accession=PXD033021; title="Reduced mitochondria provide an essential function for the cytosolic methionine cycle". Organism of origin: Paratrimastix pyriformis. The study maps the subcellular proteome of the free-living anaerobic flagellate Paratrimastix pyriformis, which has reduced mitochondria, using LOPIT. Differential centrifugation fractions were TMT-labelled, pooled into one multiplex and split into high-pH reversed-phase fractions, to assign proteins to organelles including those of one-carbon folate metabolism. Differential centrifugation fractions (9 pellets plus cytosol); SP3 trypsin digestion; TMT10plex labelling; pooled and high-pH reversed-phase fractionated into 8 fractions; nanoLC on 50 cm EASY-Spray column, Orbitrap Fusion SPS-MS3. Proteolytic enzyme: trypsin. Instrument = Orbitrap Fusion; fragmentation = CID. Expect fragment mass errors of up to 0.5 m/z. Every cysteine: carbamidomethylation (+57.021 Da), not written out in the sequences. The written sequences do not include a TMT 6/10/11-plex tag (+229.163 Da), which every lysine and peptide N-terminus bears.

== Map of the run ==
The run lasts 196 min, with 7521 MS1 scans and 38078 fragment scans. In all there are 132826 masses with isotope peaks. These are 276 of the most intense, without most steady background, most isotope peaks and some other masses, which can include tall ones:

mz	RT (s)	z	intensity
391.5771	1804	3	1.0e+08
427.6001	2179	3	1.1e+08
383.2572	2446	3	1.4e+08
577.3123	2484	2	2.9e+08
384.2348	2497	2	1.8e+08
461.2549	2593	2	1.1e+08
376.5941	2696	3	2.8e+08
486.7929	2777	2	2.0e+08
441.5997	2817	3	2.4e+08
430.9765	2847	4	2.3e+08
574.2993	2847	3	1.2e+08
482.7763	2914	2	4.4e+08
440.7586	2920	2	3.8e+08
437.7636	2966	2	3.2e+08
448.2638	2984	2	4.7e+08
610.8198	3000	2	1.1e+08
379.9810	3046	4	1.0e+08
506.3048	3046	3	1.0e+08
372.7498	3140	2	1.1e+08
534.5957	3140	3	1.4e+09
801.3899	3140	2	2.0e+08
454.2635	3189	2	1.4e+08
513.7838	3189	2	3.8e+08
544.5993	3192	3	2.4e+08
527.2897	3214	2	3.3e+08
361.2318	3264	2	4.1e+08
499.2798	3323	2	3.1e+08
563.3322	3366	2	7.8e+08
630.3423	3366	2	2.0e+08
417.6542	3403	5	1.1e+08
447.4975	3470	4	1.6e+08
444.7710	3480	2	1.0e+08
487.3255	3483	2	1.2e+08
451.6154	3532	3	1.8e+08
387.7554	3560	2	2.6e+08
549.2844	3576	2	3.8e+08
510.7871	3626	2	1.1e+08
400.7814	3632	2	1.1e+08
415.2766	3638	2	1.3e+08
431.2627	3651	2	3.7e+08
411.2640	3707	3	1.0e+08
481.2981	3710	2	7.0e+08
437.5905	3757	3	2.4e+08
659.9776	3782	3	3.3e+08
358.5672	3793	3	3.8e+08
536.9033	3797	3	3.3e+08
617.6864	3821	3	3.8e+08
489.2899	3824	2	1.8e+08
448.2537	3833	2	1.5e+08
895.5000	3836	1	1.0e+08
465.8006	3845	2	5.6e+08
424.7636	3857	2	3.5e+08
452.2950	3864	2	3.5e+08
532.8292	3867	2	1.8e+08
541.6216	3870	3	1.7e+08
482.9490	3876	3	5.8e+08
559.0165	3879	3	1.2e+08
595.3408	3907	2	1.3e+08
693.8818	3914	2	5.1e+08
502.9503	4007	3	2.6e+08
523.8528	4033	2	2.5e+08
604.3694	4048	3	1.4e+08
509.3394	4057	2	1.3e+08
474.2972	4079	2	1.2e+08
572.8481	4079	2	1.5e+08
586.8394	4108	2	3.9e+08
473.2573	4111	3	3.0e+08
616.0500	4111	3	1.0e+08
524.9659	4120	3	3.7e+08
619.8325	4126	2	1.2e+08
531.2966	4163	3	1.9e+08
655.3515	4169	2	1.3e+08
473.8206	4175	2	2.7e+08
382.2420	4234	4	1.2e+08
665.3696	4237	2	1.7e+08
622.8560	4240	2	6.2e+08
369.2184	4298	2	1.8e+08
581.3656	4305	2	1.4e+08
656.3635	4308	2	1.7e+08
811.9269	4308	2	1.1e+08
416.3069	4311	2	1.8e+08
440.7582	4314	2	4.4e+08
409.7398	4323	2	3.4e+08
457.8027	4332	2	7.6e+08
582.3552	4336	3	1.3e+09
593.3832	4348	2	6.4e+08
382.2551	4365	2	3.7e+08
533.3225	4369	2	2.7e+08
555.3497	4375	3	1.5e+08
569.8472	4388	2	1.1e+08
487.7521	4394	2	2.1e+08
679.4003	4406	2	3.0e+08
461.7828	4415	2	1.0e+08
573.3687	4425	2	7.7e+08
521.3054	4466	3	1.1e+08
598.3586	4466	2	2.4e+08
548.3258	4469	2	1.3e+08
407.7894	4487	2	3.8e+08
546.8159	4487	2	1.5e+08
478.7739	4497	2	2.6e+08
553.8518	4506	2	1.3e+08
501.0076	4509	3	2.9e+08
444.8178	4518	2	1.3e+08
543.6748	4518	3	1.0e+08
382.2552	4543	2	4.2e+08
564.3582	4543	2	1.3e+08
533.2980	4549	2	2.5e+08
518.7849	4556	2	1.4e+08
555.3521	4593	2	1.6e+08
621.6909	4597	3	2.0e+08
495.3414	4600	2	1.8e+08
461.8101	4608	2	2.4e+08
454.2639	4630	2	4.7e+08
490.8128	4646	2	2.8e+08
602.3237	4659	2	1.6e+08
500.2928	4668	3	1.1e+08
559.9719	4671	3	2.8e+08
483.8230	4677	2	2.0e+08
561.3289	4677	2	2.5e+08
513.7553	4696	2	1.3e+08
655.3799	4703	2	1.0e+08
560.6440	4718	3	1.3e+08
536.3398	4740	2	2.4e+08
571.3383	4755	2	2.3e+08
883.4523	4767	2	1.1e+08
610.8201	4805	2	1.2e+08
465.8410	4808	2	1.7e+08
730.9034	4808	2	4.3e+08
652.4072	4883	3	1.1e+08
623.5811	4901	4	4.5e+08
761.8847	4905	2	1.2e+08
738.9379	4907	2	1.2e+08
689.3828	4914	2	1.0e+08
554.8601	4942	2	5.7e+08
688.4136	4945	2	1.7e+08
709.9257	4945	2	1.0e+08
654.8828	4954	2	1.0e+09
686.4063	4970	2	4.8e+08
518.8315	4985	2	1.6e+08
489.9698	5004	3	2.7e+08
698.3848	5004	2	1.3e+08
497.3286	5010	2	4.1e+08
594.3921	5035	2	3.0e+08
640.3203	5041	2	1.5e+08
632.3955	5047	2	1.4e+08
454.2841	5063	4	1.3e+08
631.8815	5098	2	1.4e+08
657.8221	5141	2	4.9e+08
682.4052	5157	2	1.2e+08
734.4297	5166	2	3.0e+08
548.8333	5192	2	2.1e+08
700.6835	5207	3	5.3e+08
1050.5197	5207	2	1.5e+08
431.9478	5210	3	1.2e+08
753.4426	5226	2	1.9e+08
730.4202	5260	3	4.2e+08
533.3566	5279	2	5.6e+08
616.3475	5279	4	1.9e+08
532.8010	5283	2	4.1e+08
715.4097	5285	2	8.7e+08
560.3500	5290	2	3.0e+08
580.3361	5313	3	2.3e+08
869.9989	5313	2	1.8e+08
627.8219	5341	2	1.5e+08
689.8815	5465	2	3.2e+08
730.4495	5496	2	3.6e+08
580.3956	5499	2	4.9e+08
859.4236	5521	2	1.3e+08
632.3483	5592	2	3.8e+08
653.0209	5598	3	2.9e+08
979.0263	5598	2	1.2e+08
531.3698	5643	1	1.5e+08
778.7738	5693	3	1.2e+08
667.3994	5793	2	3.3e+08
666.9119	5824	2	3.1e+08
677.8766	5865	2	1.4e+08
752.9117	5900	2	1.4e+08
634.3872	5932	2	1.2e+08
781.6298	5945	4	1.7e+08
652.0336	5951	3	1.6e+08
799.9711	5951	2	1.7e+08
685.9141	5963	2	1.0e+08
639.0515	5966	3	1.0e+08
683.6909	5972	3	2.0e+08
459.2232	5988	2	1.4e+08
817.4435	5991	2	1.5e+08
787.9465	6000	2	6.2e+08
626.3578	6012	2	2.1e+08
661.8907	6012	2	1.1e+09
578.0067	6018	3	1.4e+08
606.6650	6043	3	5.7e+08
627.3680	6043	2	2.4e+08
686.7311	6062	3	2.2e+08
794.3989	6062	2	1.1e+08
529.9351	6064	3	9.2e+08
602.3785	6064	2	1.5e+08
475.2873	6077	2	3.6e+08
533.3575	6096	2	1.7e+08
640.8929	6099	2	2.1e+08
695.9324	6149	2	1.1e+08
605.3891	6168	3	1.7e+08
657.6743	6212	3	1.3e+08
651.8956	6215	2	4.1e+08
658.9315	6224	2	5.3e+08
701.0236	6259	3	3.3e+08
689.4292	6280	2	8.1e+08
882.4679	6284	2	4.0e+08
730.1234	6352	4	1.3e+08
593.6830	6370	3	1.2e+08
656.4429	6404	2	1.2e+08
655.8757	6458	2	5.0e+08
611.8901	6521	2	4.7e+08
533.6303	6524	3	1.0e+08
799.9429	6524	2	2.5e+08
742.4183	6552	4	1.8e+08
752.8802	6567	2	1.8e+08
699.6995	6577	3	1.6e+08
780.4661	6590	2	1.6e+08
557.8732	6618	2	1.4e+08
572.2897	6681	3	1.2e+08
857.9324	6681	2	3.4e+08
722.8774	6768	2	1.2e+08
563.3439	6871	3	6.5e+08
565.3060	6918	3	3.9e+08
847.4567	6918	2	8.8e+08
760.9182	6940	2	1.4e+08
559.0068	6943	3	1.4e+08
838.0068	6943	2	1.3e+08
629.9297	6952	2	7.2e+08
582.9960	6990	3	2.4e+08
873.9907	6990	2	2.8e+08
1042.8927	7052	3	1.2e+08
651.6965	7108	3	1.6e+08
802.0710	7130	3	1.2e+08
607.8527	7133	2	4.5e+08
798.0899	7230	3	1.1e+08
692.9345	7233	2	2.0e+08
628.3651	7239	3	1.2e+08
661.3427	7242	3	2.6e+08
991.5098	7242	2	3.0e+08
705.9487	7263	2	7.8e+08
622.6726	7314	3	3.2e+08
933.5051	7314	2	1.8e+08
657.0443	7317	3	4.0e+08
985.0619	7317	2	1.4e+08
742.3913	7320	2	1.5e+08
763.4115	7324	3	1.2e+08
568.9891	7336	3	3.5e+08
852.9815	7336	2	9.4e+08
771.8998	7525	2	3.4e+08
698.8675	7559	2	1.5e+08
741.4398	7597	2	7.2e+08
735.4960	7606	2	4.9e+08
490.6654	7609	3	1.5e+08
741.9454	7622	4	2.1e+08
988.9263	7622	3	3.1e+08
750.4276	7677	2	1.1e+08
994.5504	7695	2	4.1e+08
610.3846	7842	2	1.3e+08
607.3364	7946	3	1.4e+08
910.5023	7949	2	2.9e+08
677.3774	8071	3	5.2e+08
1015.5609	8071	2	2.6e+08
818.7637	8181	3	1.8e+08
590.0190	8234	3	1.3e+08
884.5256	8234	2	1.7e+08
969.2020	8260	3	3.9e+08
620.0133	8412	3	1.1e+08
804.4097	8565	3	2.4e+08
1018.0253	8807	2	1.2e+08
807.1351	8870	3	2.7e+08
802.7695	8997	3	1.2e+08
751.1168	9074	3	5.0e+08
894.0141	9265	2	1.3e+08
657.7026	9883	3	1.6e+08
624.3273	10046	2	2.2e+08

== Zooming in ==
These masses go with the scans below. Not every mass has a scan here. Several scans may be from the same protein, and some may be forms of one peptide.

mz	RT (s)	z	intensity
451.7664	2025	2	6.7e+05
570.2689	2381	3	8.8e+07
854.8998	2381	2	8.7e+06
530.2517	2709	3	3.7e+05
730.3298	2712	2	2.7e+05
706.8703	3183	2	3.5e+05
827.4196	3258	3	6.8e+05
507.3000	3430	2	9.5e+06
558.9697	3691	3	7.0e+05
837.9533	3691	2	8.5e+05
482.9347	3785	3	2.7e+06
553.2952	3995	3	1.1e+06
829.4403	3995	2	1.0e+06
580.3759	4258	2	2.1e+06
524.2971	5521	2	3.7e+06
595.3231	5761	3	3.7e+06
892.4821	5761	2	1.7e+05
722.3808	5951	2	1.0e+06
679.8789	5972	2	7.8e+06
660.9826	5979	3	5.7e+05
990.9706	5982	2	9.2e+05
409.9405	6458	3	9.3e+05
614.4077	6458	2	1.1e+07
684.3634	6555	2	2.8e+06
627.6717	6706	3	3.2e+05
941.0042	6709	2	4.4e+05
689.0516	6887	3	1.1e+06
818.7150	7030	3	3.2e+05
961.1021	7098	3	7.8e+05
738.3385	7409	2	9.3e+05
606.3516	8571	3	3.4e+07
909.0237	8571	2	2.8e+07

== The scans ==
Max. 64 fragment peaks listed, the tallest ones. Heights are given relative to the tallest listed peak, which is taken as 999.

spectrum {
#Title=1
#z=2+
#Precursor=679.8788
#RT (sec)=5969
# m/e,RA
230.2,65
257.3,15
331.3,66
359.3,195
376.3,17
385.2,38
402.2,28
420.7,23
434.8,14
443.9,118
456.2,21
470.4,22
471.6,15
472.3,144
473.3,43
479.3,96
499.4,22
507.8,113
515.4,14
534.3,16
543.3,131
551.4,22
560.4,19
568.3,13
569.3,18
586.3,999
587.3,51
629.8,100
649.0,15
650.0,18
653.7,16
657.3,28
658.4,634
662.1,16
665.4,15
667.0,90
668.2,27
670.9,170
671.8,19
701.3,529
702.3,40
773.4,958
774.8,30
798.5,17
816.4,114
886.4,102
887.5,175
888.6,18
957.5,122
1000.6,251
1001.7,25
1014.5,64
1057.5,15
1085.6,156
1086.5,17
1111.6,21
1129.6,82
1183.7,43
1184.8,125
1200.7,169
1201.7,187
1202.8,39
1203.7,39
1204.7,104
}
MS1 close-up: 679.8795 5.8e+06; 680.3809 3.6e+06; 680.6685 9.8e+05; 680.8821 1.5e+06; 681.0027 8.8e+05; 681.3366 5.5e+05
Ions assigned: 402.2 is y4 | 586.3 is y6 +LA | 701.3 is y7 +D | 816.4 is y8 +D | 887.5 is y9 +A | 1000.6 is y10 +L | 359.3 is b1 +E | 472.3 is b2 +L | 543.3 is b3 +A | 658.4 is b4 +D | 773.4 is b5 +D | 886.4 is b6 +L | 957.5 is b7 +A | 1014.5 is b8 +G | 1085.6 is b9 +A | 1184.8 is b10 +V | 385.2 is y4-NH3 | 456.2 is y5-NH3 | 331.3 is a1 | 670.9 is parent-H2O^2 | 587.3 is y6 iso1 | 702.3 is y7 iso1 | 888.6 is y9 iso1 | 1001.7 is y10 iso1 | 1086.5 is b9 iso1
Rank 1: ELADDLAGAVR (99%)
From: Root hair defective 3 GTP-binding protein (RHD3) (PAPYR_8144, A0ABQ8UCS2)

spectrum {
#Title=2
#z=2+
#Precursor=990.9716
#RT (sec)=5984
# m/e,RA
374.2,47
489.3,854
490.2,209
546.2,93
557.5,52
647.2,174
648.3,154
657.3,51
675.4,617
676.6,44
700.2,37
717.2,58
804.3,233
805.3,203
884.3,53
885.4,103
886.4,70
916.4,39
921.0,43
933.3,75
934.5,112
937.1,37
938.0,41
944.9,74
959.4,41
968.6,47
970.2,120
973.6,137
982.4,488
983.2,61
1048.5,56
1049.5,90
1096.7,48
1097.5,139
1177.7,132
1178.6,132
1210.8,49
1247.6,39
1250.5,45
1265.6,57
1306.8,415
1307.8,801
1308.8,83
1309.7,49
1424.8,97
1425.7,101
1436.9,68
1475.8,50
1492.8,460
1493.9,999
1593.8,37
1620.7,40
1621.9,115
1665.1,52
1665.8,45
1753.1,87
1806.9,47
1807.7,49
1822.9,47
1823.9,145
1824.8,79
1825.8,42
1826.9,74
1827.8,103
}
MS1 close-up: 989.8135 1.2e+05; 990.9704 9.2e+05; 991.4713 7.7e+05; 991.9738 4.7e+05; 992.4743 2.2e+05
Ions assigned: 557.5 is y4 | 717.2 is y5 +C | 804.3 is y6 +S | 1096.7 is y8 +YE | 1306.8 is y10 +PL | 1492.8 is y12 +GE | 374.2 is b2 +SG | 489.3 is b3 +D | 546.2 is b4 +G | 675.4 is b5 +E | 885.4 is b7 +PL | 1048.5 is b8 +Y | 1177.7 is b9 +E | 1424.8 is b11 +SC | 1620.7 is b13 +PV | 1806.9 is b14 +W | 916.4 is y7-NH3 | 1475.8 is y12-NH3 | 657.3 is b5-H2O | 647.2 is a5 | 982.4 is parent-H2O^2 | 490.2 is b3 iso1 | 886.4 is b7 iso1 | 1425.7 is b11 iso1 | 1807.7 is b14 iso1
Rank 1: SGDGEPLYESCPVWR (99%)
From: CRE-TAG-53 protein (PAPYR_2922, A0ABQ8UND7)

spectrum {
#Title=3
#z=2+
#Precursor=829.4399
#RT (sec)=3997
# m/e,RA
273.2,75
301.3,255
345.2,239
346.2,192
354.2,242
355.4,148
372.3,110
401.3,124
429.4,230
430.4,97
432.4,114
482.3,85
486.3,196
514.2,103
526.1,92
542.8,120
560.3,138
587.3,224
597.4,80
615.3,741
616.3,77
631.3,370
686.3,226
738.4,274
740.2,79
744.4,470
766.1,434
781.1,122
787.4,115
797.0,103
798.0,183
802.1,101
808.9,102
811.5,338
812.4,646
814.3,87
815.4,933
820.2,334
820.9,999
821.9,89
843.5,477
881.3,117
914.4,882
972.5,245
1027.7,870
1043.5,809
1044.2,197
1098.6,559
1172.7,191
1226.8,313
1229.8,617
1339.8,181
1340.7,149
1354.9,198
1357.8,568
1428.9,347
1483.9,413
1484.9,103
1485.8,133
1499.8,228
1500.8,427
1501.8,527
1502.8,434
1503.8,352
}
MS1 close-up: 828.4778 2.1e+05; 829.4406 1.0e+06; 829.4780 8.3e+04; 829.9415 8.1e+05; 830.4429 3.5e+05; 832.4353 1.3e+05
Ions assigned: 432.4 is y3 +QER | 560.3 is y4 +Q | 631.3 is y5 +A | 744.4 is y6 +L | 843.5 is y7 +V | 972.5 is y8 +E | 1043.5 is y9 +A | 1172.7 is y10 +E | 1229.8 is y11 +G | 1357.8 is y12 +Q | 301.3 is b1 +A | 429.4 is b2 +Q | 486.3 is b3 +G | 615.3 is b4 +E | 686.3 is b5 +A | 815.4 is b6 +E | 914.4 is b7 +V | 1027.7 is b8 +L | 1098.6 is b9 +A | 1226.8 is b10 +Q | 1354.9 is b11 +Q | 1483.9 is b12 +E | 1339.8 is y12-H2O | 597.4 is b4-H2O | 273.2 is a1 | 401.3 is a2 | 787.4 is a6 | 587.3 is a4 or y10^2 | 820.9 is parent-H2O^2 | 616.3 is b4 iso1 | 1340.7 is y12-H2O iso1 | 1484.9 is b12 iso1
Rank 1: AQGEAEVLAQQER (99%)
From: Rab proteins geranylgeranyltransferase component A (PAPYR_4445, A0ABQ8UKE3)

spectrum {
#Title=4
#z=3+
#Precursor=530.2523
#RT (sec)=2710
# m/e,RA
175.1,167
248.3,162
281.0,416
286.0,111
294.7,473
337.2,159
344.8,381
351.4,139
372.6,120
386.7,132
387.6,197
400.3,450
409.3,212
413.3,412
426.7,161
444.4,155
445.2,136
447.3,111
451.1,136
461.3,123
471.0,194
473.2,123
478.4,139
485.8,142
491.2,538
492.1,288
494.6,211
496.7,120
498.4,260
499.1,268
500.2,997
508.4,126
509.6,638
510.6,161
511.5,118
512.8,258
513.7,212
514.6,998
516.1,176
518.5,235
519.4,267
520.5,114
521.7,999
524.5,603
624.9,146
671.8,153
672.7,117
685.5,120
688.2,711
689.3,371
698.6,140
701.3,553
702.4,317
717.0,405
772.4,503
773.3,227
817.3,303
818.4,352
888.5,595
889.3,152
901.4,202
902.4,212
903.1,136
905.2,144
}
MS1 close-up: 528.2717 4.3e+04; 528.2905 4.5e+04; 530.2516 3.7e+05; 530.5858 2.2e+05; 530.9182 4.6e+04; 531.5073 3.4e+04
Ions assigned: 175.1 is y1 +R | 413.3 is y3 +TH | 688.2 is y5 +CD | 344.8 is y5^2 | 817.3 is y6 +Q(deam) | 409.3 is y6^2 | 888.5 is y7 +A | 445.2 is y7^2 | 491.2 is b2 +CT | 701.3 is b4 +PL | 772.4 is b5 +A | 386.7 is b5^2 | 901.4 is b6 +Q(deam) | 451.1 is b6^2 | 473.2 is b2-H2O | 524.5 is parent-H2O^3 | 689.3 is y5 iso1 | 702.4 is b4 iso1 | 773.3 is b5 iso1 | 889.3 is y7 iso1
Rank 1: CTPLAQ(deam)CDTHR (99%)
From: CRE-TAG-53 protein (PAPYR_2922, A0ABQ8UND7)

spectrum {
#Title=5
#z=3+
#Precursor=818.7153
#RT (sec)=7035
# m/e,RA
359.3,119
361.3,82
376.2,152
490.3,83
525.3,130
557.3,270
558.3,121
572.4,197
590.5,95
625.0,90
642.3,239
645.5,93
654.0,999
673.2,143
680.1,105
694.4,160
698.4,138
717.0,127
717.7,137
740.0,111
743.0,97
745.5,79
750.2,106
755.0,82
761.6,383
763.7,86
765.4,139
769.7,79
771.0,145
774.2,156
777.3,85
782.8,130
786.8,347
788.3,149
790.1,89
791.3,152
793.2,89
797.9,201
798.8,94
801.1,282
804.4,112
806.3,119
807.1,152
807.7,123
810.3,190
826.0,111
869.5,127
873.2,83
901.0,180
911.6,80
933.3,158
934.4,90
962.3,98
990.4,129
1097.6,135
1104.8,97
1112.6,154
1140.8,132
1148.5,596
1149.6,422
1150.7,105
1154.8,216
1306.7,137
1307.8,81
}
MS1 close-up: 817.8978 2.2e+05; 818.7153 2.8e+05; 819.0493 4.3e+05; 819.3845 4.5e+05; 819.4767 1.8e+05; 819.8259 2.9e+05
Compared with scan 2, this peptide measures about 473.20 Da heavier. Recurring here: scan 2's y4 and y10. Moved by the same mass: scan 2's b3 to 962.3 (b7 here), b5 to 1148.5 (b9 here).
Ions assigned: 361.3 is y2 +WR | 557.3 is y4 +PV | 1306.7 is y10 | 654.0 is y10^2 | 590.5 is b3 +Q(deam)AC | 962.3 is b7 | 1148.5 is b9 +GE | 680.1 is b11^2 +PL | 761.6 is b12^2 +Y | 826.0 is b13^2 +E | 869.5 is b14^2 +S | 1140.8 is b18^2 | 359.3 is b1 or y5^2 | 804.4 is y6 or y13^2 | 933.3 is y7 or y16^2 | 558.3 is y4 iso1 | 1149.6 is b9 iso1 | 1307.8 is y10 iso1
Rank 1: Q(deam)ACLSGDGEPLYESCPVWR (98%)
From: CRE-TAG-53 protein (PAPYR_2922, A0ABQ8UND7)

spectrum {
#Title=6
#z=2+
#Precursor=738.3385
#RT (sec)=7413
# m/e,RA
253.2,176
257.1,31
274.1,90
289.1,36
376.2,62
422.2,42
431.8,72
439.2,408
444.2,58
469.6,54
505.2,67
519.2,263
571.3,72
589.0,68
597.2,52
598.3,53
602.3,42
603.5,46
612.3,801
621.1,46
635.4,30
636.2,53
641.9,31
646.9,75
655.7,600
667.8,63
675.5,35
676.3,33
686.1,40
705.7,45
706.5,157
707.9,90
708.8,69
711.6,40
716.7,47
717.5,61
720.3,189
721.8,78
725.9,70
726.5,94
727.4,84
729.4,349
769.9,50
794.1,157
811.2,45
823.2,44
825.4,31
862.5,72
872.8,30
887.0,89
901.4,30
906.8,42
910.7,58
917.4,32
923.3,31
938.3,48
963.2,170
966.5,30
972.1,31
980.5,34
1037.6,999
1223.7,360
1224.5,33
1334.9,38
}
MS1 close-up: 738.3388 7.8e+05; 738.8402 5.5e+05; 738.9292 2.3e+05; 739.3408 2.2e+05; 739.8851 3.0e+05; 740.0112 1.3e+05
Ions assigned: 253.2 is y2 +SF | 439.2 is y3 +W | 938.3 is b7 | 1037.6 is b8 +V | 1223.7 is b9 +W | 635.4 is y5-H2O | 571.3 is b4-H2O | 729.4 is parent-H2O^2 | 1224.5 is b9 iso1
Rank 1: TGSNSM(ox)DVWSF (99%)
From: CRE-TAG-53 protein (PAPYR_2922, A0ABQ8UND7)

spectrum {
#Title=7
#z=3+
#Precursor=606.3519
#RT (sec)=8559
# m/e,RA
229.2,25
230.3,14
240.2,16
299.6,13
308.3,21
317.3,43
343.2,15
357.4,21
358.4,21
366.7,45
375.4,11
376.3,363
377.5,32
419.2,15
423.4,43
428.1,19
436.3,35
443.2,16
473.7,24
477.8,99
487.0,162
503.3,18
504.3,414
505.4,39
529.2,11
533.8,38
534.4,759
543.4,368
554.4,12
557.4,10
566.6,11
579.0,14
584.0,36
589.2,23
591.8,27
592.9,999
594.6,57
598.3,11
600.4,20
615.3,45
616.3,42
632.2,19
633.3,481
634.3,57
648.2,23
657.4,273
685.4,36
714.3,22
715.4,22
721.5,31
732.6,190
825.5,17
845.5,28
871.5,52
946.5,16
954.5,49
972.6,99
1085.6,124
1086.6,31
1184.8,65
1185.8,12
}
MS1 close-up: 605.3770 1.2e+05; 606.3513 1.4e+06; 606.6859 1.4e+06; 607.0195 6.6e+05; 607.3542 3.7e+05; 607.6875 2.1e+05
Ions assigned: 376.3 is y1 +K | 504.3 is y2 +Q | 633.3 is y3 +E | 317.3 is y3^2 | 732.6 is y4 +V | 366.7 is y4^2 | 845.5 is y5 +L | 423.4 is y5^2 | 343.2 is b1 +L | 554.4 is b3 +PN | 685.4 is b4 +M | 871.5 is b5 +W | 436.3 is b5^2 | 972.6 is b6 +T | 487.0 is b6^2 | 1085.6 is b7 +L | 543.4 is b7^2 | 1184.8 is b8 +V | 592.9 is b8^2 | 721.5 is b10^2 +EQ | 715.4 is y4-NH3 | 954.5 is b6-H2O | 477.8 is b6-H2O^2 | 534.4 is b7-H2O^2 | 584.0 is b8-H2O^2 | 657.4 is b9^2 or a4 | 377.5 is y1 iso1 | 505.4 is y2 iso1 | 634.3 is y3 iso1 | 1086.6 is b7 iso1 | 1185.8 is b8 iso1
Rank 1: LPNMWTLVEQK (99%)
From: CRE-TAG-53 protein (PAPYR_2922, A0ABQ8UND7)

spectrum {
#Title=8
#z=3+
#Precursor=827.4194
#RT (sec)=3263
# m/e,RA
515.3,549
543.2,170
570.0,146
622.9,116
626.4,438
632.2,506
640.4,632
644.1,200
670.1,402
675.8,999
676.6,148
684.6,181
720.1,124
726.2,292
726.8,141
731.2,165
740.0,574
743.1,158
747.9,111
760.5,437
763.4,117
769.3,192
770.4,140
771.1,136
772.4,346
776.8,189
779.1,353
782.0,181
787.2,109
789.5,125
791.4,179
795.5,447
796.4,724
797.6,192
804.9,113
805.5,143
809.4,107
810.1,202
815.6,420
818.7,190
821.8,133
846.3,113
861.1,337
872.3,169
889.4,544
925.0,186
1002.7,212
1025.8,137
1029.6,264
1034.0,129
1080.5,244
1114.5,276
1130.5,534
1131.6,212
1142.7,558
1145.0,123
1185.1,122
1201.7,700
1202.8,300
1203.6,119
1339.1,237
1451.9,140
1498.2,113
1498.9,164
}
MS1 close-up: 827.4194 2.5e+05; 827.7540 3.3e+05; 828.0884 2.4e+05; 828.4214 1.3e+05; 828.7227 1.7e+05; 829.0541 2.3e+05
Ions assigned: 632.2 is y5 | 760.5 is y6 +Q | 889.4 is y7 +E | 1002.7 is y8 +L | 1130.5 is y9 +Q | 1201.7 is y10 +A | 670.1 is y11^2 +H | 1451.9 is y12 +L | 1034.0 is y17^2 | 543.2 is b4 | 772.4 is b6 +TQ | 1029.6 is b8 +QE | 1142.7 is b9 +L | 640.4 is b10^2 +H | 675.8 is b11^2 +A | 740.0 is b12^2 +Q | 796.4 is b13^2 +L | 861.1 is b14^2 +E | 925.0 is b15^2 +Q | 1025.8 is b17^2 +SN | 626.4 is b5-H2O | 821.8 is parent-H2O^3 | 1131.6 is y9 iso1 | 1202.8 is y10 iso1
Rank 1: GGAQTQQELHAQLEQSNQQR (99%)
From: Uncharacterized protein (PAPYR_10318, A0ABQ8U6A4)

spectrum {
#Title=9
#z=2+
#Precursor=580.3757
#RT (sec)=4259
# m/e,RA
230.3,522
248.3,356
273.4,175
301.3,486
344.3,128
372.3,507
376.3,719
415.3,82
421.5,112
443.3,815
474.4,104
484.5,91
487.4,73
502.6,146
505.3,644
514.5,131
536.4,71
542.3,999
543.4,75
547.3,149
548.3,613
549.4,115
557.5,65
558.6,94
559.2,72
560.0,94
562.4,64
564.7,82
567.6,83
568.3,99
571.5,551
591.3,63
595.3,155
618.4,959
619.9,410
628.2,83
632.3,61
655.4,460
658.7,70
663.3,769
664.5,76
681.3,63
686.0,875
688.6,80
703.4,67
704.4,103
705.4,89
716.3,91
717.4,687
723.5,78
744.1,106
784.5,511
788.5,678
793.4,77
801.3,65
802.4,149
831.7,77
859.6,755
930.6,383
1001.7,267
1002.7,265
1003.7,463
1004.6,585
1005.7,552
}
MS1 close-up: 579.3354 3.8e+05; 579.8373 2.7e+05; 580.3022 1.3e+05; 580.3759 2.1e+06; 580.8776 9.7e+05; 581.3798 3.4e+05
Ions assigned: 376.3 is y1 +K | 505.3 is y2 +E | 618.4 is y3 +I | 717.4 is y4 +V | 788.5 is y5 +A | 859.6 is y6 +A | 301.3 is b1 +A | 372.3 is b2 +A | 443.3 is b3 +A | 542.3 is b4 +V | 655.4 is b5 +I | 784.5 is b6 +E | 487.4 is y2-H2O | 421.5 is y6-H2O^2 | 344.3 is a2 | 415.3 is a3 | 571.5 is parent-H2O^2 | 543.4 is b4 iso1
Rank 1: AAAVIEK (99%)
From: Branchpoint-bridging protein (PAPYR_5399, A0ABQ8UMD6)

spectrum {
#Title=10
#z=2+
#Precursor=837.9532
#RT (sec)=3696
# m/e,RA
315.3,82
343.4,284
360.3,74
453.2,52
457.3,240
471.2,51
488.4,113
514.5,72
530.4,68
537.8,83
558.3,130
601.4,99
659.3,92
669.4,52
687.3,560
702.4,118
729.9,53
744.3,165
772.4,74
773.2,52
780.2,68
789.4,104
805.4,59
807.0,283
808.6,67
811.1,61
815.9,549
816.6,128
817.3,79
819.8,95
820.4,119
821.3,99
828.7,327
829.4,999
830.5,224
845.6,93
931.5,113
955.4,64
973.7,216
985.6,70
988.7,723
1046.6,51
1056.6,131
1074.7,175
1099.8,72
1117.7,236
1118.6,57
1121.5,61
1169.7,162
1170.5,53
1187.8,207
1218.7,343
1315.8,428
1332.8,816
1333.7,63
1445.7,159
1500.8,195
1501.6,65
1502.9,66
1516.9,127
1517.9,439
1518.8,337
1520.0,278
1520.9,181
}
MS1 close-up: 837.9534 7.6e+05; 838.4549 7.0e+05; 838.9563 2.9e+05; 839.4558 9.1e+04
Ions assigned: 360.3 is y3 +GQR | 488.4 is y4 +Q | 601.4 is y5 +I | 702.4 is y6 +T | 830.5 is y7 +Q | 931.5 is y8 +T | 988.7 is y9 +G | 1117.7 is y10 +E | 1218.7 is y11 +T | 1332.8 is y12 +N | 343.4 is b1 +L | 457.3 is b2 +N | 558.3 is b3 +T | 687.3 is b4 +E | 845.6 is b6 +GT | 973.7 is b7 +Q | 1074.7 is b8 +T | 1187.8 is b9 +I | 1315.8 is b10 +Q | 1500.8 is b12 +GQ | 1099.8 is y10-H2O | 669.4 is b4-H2O | 1056.6 is b8-H2O | 1169.7 is b9-H2O | 315.3 is a1 | 530.4 is a3 | 829.4 is parent-H2O^2 | 1118.6 is y10 iso1 | 1333.7 is y12 iso1 | 1501.6 is b12 iso1
Rank 1: LNTEGTQTIQGQR (99%)
From: Uncharacterized protein (PAPYR_10318, A0ABQ8U6A4)

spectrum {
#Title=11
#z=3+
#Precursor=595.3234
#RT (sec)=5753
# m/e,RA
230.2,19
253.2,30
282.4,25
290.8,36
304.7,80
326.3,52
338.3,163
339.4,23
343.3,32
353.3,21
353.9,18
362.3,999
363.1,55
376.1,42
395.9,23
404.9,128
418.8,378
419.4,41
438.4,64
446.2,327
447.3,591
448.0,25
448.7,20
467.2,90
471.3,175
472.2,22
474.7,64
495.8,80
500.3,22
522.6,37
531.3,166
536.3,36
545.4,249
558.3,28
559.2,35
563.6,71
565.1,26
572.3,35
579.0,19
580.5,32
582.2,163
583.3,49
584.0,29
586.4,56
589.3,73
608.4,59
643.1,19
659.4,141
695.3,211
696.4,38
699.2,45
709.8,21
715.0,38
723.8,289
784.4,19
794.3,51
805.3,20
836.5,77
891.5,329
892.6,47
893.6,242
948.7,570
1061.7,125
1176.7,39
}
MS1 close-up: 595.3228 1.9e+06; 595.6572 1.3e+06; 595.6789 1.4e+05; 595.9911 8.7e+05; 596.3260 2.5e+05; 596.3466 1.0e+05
Ions assigned: 338.3 is y2 +YR | 467.2 is y3 +E | 582.2 is y4 +D | 695.3 is y5 +L | 794.3 is y6 +V | 891.5 is y7 +P | 446.2 is y7^2 | 948.7 is y8 +G | 1061.7 is y9 +L | 531.3 is y9^2 | 1176.7 is y10 +D | 343.3 is b1 +I | 471.3 is b2 +Q | 608.4 is b3 +H | 304.7 is b3^2 | 362.3 is b4^2 +D | 836.5 is b5 +L | 418.8 is b5^2 | 893.6 is b6 +G | 447.3 is b6^2 | 495.8 is b7^2 +P | 545.4 is b8^2 +V | 659.4 is b10^2 +LD | 723.8 is b11^2 +E | 472.2 is b2 iso1 | 583.3 is y4 iso1 | 696.4 is y5 iso1 | 892.6 is y7 iso1
Rank 1: IQHDLGPVLDEYR (99%)
From: Root hair defective 3 GTP-binding protein (RHD3) (PAPYR_8144, A0ABQ8UCS2)

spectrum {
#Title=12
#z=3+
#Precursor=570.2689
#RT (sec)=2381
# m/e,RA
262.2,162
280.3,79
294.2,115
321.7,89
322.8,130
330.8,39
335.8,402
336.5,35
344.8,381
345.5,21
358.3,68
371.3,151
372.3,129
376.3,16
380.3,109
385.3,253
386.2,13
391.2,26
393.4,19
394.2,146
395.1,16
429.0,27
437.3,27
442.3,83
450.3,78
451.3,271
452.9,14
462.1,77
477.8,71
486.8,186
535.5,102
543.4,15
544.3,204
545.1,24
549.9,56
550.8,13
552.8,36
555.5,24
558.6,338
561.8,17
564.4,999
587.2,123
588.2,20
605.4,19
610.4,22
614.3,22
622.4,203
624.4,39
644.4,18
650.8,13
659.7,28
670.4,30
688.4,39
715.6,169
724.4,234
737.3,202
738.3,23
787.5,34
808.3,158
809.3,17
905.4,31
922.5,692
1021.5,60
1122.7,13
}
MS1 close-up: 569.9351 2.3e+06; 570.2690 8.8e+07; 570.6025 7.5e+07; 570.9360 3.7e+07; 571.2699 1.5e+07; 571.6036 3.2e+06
Ions assigned: 262.2 is y2 +SR | 391.2 is y3 +E | 622.4 is y5 +CA | 737.3 is y6 +D | 808.3 is y7 +A | 922.5 is y8 +N | 1021.5 is y9 +V | 450.3 is b2 +YG | 587.2 is b3 +H | 294.2 is b3^2 | 688.4 is b4 +T | 344.8 is b4^2 | 787.5 is b5 +V | 394.2 is b5^2 | 451.3 is b6^2 +N | 486.8 is b7^2 +A | 544.3 is b8^2 +D | 624.4 is b9^2 +C | 724.4 is b11^2 +AE | 905.4 is y8-NH3 | 552.8 is y10-H2O^2 | 670.4 is b4-H2O | 442.3 is b6-H2O^2 | 477.8 is b7-H2O^2 | 535.5 is b8-H2O^2 | 715.6 is b11-H2O^2 | 564.4 is parent-H2O^3 | 588.2 is b3 iso1 | 738.3 is y6 iso1 | 809.3 is y7 iso1
Rank 1: YGHTVNADCAESR (99%)
From: CRE-TAG-53 protein (PAPYR_2922, A0ABQ8UND7)

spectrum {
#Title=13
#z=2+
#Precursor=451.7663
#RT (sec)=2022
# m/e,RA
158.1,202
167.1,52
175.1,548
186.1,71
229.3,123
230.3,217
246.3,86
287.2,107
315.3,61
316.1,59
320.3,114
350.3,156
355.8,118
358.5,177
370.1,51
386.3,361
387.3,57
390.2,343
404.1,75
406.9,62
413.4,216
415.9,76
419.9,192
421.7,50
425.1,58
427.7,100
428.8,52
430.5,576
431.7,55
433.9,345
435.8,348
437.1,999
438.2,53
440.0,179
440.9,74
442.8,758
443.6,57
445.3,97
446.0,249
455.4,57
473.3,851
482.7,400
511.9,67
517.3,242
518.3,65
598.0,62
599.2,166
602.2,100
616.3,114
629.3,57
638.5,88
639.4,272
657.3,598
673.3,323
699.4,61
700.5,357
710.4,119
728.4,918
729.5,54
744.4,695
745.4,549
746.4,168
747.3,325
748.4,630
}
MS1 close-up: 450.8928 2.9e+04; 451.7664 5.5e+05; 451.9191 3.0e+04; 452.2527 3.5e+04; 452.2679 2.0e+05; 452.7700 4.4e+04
Ions assigned: 175.1 is y1 +R | 517.3 is y5 | 616.3 is y6 +V | 287.2 is b1 +G | 386.3 is b2 +V | 473.3 is b3 +S | 657.3 is b5 +PS | 728.4 is b6 +A | 158.1 is y1-NH3 | 455.4 is b3-H2O | 639.4 is b5-H2O | 710.4 is b6-H2O | 445.3 is a3 | 442.8 is parent-H2O^2 | 387.3 is b2 iso1 | 518.3 is y5 iso1 | 729.5 is b6 iso1
Rank 1: GVSPSAR (75%)
From: CRE-TAG-53 protein (PAPYR_2922, A0ABQ8UND7), if the peptide is right

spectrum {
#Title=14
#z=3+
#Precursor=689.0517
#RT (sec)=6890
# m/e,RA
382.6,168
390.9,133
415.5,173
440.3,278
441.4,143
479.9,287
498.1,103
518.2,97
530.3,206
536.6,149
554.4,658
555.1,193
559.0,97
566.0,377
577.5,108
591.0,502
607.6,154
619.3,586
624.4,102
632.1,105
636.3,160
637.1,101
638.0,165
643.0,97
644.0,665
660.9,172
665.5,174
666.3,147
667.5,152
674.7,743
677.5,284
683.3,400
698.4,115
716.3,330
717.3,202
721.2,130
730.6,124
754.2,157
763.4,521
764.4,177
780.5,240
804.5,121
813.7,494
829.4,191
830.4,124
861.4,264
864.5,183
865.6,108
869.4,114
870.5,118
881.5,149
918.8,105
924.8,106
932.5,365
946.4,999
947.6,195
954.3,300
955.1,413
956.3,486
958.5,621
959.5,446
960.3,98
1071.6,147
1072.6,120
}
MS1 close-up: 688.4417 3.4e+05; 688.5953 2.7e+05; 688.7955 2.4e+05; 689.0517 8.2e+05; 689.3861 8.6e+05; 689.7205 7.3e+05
Ions assigned: 440.3 is y4 | 780.5 is y7 +PSR | 390.9 is y7^2 | 881.5 is y8 +T | 498.1 is y9^2 +L | 554.4 is y10^2 +I | 619.3 is y11^2 +E | 530.3 is b3 +DNA | 716.3 is b4 +W | 829.4 is b5 +I | 958.5 is b6 +E | 1071.6 is b7 +I | 813.7 is b12^2 | 946.4 is b15^2 +PPA | 698.4 is b4-H2O | 717.3 is b4 iso1 | 830.4 is b5 iso1 | 959.5 is b6 iso1 | 1072.6 is b7 iso1
Rank 1: DNAWIEILTPSRPPAR (99%)
From: CRE-TAG-53 protein (PAPYR_2922, A0ABQ8UND7)

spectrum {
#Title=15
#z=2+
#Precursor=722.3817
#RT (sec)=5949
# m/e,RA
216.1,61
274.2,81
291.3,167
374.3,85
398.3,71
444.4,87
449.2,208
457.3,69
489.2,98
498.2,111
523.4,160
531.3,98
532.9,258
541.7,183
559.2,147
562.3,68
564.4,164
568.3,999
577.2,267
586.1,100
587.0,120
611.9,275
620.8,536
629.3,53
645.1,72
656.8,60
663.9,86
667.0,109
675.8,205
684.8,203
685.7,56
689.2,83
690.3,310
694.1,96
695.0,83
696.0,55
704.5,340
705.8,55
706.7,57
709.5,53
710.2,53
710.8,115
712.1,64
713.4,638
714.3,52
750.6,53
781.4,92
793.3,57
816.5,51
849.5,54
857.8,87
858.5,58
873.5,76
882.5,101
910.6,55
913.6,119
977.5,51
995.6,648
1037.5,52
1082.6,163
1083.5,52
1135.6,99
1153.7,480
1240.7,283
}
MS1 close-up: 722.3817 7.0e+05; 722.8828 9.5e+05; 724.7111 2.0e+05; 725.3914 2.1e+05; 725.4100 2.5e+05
Ions assigned: 291.3 is y3 +SQG | 449.2 is y5 +SA | 562.3 is y6 +L | 913.6 is y9 +YST | 444.4 is b2 +TL | 531.3 is b3 +S | 781.4 is b5 +YS | 882.5 is b6 +T | 995.6 is b7 +L | 1082.6 is b8 +S | 1153.7 is b9 +A | 1240.7 is b10 +S | 274.2 is y3-NH3 | 977.5 is b7-H2O | 1135.6 is b9-H2O | 713.4 is parent-H2O^2 | 1083.5 is b8 iso1
Rank 1: TLSYSTLSASQG (99%)
From: CRE-TAG-53 protein (PAPYR_2922, A0ABQ8UND7)

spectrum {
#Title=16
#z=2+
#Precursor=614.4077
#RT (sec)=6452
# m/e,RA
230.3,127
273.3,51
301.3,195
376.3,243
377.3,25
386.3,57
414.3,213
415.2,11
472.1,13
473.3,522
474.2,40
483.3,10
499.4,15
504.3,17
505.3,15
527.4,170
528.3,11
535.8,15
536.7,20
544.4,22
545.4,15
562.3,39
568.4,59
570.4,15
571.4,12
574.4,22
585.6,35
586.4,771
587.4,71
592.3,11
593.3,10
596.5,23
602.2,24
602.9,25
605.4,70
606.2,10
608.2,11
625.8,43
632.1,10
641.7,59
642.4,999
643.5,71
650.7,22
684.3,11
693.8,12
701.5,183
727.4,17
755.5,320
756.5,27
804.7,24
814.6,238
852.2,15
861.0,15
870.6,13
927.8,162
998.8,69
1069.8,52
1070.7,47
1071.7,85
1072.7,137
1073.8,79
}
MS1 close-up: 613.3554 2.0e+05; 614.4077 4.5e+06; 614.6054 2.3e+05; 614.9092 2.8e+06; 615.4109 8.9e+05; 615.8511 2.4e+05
Ions assigned: 376.3 is y1 +K | 473.3 is y2 +P | 586.4 is y3 +L | 701.5 is y4 +D | 814.6 is y5 +L | 927.8 is y6 +I | 301.3 is b1 +A | 414.3 is b2 +I | 527.4 is b3 +L | 642.4 is b4 +D | 755.5 is b5 +L | 568.4 is y3-H2O | 273.3 is a1 | 386.3 is a2 | 605.4 is parent-H2O^2 | 377.3 is y1 iso1 | 415.2 is b2 iso1 | 474.2 is y2 iso1 | 528.3 is b3 iso1 | 587.4 is y3 iso1 | 643.5 is b4 iso1 | 756.5 is b5 iso1
Rank 1: AILDLPK (99%)
From: Pseudouridine-5'-phosphate glycosidase (PAPYR_4163, A0ABQ8UQF5)

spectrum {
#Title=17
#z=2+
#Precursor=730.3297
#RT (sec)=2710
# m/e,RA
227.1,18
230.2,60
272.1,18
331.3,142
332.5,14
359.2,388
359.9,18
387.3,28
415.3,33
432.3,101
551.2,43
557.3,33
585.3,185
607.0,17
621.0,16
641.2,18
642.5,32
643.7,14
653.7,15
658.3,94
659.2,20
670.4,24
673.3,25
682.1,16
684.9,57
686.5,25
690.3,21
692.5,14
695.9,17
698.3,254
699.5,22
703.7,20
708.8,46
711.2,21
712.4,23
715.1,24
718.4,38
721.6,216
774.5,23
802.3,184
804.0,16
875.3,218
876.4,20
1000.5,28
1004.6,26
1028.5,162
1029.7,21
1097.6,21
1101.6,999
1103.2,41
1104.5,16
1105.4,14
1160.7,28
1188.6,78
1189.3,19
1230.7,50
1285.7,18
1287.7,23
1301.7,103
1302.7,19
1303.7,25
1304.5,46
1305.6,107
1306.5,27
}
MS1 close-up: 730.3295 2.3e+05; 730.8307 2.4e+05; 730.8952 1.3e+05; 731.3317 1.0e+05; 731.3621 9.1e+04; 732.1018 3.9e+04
Ions assigned: 432.3 is y3 +CPR | 658.3 is y5 +PE | 875.3 is y7 +GC | 1004.6 is y8 +E | 1101.6 is y9 +P | 551.2 is y9^2 | 359.2 is b1 +E | 585.3 is b3 +PE | 642.5 is b4 +G | 802.3 is b5 +C | 1028.5 is b7 +PE | 1188.6 is b8 +C | 415.3 is y3-NH3 | 331.3 is a1 | 557.3 is a3 | 1000.5 is a7 | 721.6 is parent-H2O^2 | 659.2 is y5 iso1 | 876.4 is y7 iso1 | 1029.7 is b7 iso1
Rank 1: EPEGCPECPR (99%)
From: CRE-TAG-53 protein (PAPYR_2922, A0ABQ8UND7)

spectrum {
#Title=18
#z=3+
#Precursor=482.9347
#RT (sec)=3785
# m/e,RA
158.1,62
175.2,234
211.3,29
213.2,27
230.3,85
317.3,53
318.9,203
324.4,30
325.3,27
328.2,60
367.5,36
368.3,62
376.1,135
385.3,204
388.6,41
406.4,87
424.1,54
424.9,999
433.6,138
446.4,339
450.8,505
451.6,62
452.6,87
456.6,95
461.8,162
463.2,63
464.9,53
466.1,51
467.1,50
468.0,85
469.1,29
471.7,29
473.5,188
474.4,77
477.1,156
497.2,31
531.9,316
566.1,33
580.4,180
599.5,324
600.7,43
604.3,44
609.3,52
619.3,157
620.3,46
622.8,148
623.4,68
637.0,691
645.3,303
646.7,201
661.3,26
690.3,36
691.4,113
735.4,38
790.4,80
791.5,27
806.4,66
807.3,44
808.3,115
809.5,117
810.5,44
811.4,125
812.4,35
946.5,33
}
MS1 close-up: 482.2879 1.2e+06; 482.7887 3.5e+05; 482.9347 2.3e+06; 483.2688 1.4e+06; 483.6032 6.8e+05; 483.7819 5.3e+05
Ions assigned: 175.2 is y1 +R | 385.3 is y3 +PL | 599.5 is y5 +DV | 811.4 is y7 +PD | 406.4 is y7^2 | 566.1 is y9^2 +YR | 317.3 is b1 +S | 318.9 is b3^2 +YR | 424.9 is b5^2 +PD | 531.9 is b7^2 +DV | 580.4 is b8^2 +P | 637.0 is b9^2 +L | 368.3 is y3-NH3 | 619.3 is b3-NH3 | 473.5 is b6-H2O^2 | 477.1 is parent-H2O^3 | 620.3 is b3-NH3 iso1 | 812.4 is y7 iso1
Rank 1: SYRPDDVPLR (99%)
From: CRE-TAG-53 protein (PAPYR_2922, A0ABQ8UND7)

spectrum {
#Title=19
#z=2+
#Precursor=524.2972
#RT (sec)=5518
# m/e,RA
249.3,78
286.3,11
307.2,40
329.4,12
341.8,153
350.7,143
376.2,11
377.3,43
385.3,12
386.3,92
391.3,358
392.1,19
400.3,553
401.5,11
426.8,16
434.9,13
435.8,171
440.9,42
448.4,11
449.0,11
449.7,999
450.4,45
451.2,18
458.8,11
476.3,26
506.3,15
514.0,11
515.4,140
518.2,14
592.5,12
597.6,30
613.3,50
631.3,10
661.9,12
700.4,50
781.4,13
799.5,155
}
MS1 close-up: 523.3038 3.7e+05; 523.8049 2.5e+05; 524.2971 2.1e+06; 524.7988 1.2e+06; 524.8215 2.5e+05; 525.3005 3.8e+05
Ions assigned: 249.3 is y2 +VM | 476.3 is b2 +VF | 613.3 is b3 +H | 700.4 is b4 +S | 350.7 is b4^2 | 799.5 is b5 +V | 400.3 is b5^2 | 449.7 is b6^2 +V | 341.8 is b4-H2O^2 | 391.3 is b5-H2O^2 | 515.4 is parent-H2O^2
Rank 1: VFHSVVM (99%)
From: CRE-TAG-53 protein (PAPYR_2922, A0ABQ8UND7)

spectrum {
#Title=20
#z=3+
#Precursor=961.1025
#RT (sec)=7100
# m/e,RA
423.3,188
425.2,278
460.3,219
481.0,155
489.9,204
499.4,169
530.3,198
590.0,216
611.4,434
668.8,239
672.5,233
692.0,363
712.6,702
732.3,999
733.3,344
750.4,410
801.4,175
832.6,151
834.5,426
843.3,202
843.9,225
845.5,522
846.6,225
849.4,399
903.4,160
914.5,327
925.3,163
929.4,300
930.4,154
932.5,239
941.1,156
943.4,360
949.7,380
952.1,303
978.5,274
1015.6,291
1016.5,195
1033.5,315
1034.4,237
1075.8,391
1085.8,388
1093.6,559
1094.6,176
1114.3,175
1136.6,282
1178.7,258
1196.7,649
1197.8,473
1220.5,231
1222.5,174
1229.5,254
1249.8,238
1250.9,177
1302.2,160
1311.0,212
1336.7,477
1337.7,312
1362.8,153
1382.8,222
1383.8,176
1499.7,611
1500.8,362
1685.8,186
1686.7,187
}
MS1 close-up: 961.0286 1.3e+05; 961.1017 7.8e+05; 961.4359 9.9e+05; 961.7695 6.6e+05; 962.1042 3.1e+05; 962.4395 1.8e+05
Ions assigned: 425.2 is y3 +YSR | 611.4 is y4 +W | 712.6 is y5 +T | 849.4 is y6 +H | 978.5 is y7 +E | 489.9 is y7^2 | 1093.6 is y8 +D | 1222.5 is y9 +E | 1336.7 is y10 +N | 668.8 is y10^2 | 1499.7 is y11 +Y | 750.4 is y11^2 | 1685.8 is y12 +W | 843.3 is y12^2 | 925.3 is y13^2 +Y | 1075.8 is y16^2 +LST | 530.3 is b4 | 732.3 is b6 +SD | 845.5 is b7 +L | 423.3 is b7^2 | 932.5 is b8 +S | 1033.5 is b9 +T | 1196.7 is b10 +Y | 1382.8 is b11 +W | 692.0 is b11^2 | 1085.8 is b17^2 | 1229.5 is b19^2 +TW | 1311.0 is b20^2 +Y | 914.5 is b8-H2O | 1015.6 is b9-H2O | 1178.7 is b10-H2O | 943.4 is b15-H2O^2 | 733.3 is b6 iso1 | 846.6 is b7 iso1 | 1016.5 is b9-H2O iso1 | 1034.4 is b9 iso1 | 1094.6 is y8 iso1 | 1197.8 is b10 iso1 | 1337.7 is y10 iso1 | 1383.8 is b11 iso1 | 1500.8 is y11 iso1 | 1686.7 is y12 iso1
Rank 1: GGSVSDLSTYWYNEDEHTWYSR (99%)
From: CRE-TAG-53 protein (PAPYR_2922, A0ABQ8UND7)

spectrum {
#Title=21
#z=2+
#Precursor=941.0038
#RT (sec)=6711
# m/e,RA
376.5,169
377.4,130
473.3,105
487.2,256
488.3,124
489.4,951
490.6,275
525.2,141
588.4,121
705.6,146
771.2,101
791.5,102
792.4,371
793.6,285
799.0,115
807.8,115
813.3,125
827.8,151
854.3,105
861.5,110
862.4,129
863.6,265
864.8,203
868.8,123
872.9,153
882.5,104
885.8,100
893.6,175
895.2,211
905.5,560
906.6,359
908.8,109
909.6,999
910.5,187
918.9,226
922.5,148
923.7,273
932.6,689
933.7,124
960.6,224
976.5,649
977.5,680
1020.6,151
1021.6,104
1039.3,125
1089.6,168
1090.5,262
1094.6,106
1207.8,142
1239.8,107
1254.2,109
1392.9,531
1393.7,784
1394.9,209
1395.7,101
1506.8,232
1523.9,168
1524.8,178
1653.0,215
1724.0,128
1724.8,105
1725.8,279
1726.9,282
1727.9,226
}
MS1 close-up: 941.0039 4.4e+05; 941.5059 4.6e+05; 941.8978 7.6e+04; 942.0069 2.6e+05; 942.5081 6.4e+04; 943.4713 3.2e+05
Ions assigned: 376.5 is y1 +K | 489.4 is y2 +L | 705.6 is y4 +TD | 792.4 is y5 +S | 905.5 is y6 +I | 1020.6 is y7 +D | 1523.9 is y11 | 487.2 is b3 +GAE | 588.4 is b4 +T | 861.5 is b6 +SW | 976.5 is b7 +D | 1089.6 is b8 +I | 1392.9 is b11 +STD | 1506.8 is y11-NH3 | 490.6 is y2 iso1 | 906.6 is y6 iso1 | 1021.6 is y7 iso1 | 1524.8 is y11 iso1
Rank 1: GAETSWDISTDLK (99%)
From: Pseudouridine-5'-phosphate glycosidase (PAPYR_4163, A0ABQ8UQF5)

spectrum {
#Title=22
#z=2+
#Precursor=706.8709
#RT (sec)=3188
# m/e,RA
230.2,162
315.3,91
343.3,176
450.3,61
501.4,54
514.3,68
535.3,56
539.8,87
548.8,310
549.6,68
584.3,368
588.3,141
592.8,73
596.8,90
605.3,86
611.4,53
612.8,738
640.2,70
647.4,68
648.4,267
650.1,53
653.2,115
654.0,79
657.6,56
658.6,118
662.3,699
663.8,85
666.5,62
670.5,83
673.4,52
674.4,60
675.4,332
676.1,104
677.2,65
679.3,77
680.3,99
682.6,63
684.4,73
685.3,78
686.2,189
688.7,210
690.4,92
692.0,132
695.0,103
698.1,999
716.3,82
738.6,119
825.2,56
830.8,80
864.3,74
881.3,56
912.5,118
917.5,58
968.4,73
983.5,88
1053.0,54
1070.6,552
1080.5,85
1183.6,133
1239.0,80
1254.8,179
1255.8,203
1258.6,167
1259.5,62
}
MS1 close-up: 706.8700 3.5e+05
Ions assigned: 640.2 is y6 | 912.5 is y9 +SQG | 983.5 is y10 +A | 1070.6 is y11 +S | 343.3 is b1 +L | 501.4 is b3 +SA | 588.3 is b4 +S | 716.3 is b5 +Q | 917.5 is b8 +GSG | 1080.5 is b9 +Y | 535.3 is y5-H2O | 679.3 is y7-H2O | 680.3 is y7-NH3 | 315.3 is a1 | 698.1 is parent-H2O^2
Rank 1: LSASQGSGYGTR (99%)
From: CRE-TAG-53 protein (PAPYR_2922, A0ABQ8UND7)

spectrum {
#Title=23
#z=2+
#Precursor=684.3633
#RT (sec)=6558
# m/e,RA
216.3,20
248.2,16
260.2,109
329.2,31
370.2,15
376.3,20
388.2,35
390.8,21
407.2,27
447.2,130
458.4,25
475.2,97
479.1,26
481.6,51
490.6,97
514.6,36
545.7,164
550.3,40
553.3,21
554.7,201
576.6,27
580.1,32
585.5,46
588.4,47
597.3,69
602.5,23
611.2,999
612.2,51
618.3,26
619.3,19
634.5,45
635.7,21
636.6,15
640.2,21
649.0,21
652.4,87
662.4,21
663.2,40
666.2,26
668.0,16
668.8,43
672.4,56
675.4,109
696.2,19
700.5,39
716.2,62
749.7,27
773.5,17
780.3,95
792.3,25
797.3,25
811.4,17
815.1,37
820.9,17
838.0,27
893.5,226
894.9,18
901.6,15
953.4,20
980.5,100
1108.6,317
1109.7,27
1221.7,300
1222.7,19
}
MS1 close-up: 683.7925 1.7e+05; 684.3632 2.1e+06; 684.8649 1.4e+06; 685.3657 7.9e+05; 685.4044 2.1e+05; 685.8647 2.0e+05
Ions assigned: 260.2 is y2 +IQ | 388.2 is y3 +Q | 475.2 is y4 +S | 588.4 is y5 +L | 553.3 is b2 +YC | 652.4 is b3 +V | 780.3 is b4 +Q | 893.5 is b5 +L | 980.5 is b6 +S | 1108.6 is b7 +Q | 1221.7 is b8 +I | 797.3 is y7-H2O | 634.5 is b3-H2O | 675.4 is parent-H2O^2 | 1109.7 is b7 iso1 | 1222.7 is b8 iso1
Rank 1: YCVQLSQIQ (99%)
From: Keratin, type I cytoskeletal 10 (KRT10, P13645, Homo sapiens) (or a close relative), a common contaminant

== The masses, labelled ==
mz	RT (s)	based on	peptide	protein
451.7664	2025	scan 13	GVSPSAR (uncertain)	CRE-TAG-53 protein (A0ABQ8UND7), if the peptide is right
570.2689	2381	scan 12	YGHTVNADCAESR	CRE-TAG-53 protein (A0ABQ8UND7)
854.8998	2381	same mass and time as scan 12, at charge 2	YGHTVNADCAESR	CRE-TAG-53 protein (A0ABQ8UND7)
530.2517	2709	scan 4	CTPLAQ(deam)CDTHR	CRE-TAG-53 protein (A0ABQ8UND7)
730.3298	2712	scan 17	EPEGCPECPR	CRE-TAG-53 protein (A0ABQ8UND7)
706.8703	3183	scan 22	LSASQGSGYGTR	CRE-TAG-53 protein (A0ABQ8UND7)
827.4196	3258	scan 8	GGAQTQQELHAQLEQSNQQR	Uncharacterized protein (A0ABQ8U6A4)
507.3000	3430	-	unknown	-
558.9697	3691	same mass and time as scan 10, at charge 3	LNTEGTQTIQGQR	Uncharacterized protein (A0ABQ8U6A4)
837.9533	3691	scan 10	LNTEGTQTIQGQR	Uncharacterized protein (A0ABQ8U6A4)
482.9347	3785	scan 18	SYRPDDVPLR	CRE-TAG-53 protein (A0ABQ8UND7)
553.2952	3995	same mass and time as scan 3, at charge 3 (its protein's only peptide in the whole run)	AQGEAEVLAQQER	Rab proteins geranylgeranyltransferase component A (A0ABQ8UKE3) (rests on one peptide)
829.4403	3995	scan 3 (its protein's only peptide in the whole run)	AQGEAEVLAQQER	Rab proteins geranylgeranyltransferase component A (A0ABQ8UKE3) (rests on one peptide)
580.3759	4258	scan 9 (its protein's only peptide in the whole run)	AAAVIEK	Branchpoint-bridging protein (A0ABQ8UMD6) (rests on one peptide)
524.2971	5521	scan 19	VFHSVVM	CRE-TAG-53 protein (A0ABQ8UND7)
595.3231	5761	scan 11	IQHDLGPVLDEYR	Root hair defective 3 GTP-binding protein (RHD3) (A0ABQ8UCS2)
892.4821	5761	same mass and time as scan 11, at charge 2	IQHDLGPVLDEYR	Root hair defective 3 GTP-binding protein (RHD3) (A0ABQ8UCS2)
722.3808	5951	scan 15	TLSYSTLSASQG	CRE-TAG-53 protein (A0ABQ8UND7)
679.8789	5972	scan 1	ELADDLAGAVR	Root hair defective 3 GTP-binding protein (RHD3) (A0ABQ8UCS2)
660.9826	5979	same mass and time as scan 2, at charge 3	SGDGEPLYESCPVWR	CRE-TAG-53 protein (A0ABQ8UND7)
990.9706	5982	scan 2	SGDGEPLYESCPVWR	CRE-TAG-53 protein (A0ABQ8UND7)
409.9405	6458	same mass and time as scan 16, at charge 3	AILDLPK	Pseudouridine-5'-phosphate glycosidase (A0ABQ8UQF5)
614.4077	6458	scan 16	AILDLPK	Pseudouridine-5'-phosphate glycosidase (A0ABQ8UQF5)
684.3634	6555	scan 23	YCVQLSQIQ	KRT10 of Homo sapiens (or a close relative), a contaminant
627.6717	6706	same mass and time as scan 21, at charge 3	GAETSWDISTDLK	Pseudouridine-5'-phosphate glycosidase (A0ABQ8UQF5)
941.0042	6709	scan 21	GAETSWDISTDLK	Pseudouridine-5'-phosphate glycosidase (A0ABQ8UQF5)
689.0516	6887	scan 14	DNAWIEILTPSRPPAR	CRE-TAG-53 protein (A0ABQ8UND7)
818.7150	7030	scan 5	Q(deam)ACLSGDGEPLYESCPVWR	CRE-TAG-53 protein (A0ABQ8UND7)
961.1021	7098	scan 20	GGSVSDLSTYWYNEDEHTWYSR	CRE-TAG-53 protein (A0ABQ8UND7)
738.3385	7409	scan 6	TGSNSM(ox)DVWSF	CRE-TAG-53 protein (A0ABQ8UND7)
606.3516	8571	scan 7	LPNMWTLVEQK	CRE-TAG-53 protein (A0ABQ8UND7)
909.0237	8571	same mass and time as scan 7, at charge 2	LPNMWTLVEQK	CRE-TAG-53 protein (A0ABQ8UND7)

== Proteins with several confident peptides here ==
- Scans 1 and 11: 2 peptides of Root hair defective 3 GTP-binding protein (RHD3) (PAPYR_8144, A0ABQ8UCS2). These scans cover residues 15-25 and 47-59 of its 1841 residues.
- Scans 2, 4, 5, 6, 7, 12, 14, 15, 17, 18, 19, 20 and 22: 13 peptides of CRE-TAG-53 protein (PAPYR_2922, A0ABQ8UND7). These scans cover residues 18-28, 144-156, 179-201, 224-234, 248-257, 273-294, 365-383, 441-450, 549-559 and 648-665 of its 665 residues. Scan 13 may belong here too.
- Scans 8 and 10: 2 peptides of Uncharacterized protein (PAPYR_10318, A0ABQ8U6A4). These scans cover residues 39-58 and 142-154 of its 255 residues.
- Scans 16 and 21: 2 peptides of Pseudouridine-5'-phosphate glycosidase (PAPYR_4163, A0ABQ8UQF5). These scans cover residues 134-146 and 162-168 of its 313 residues.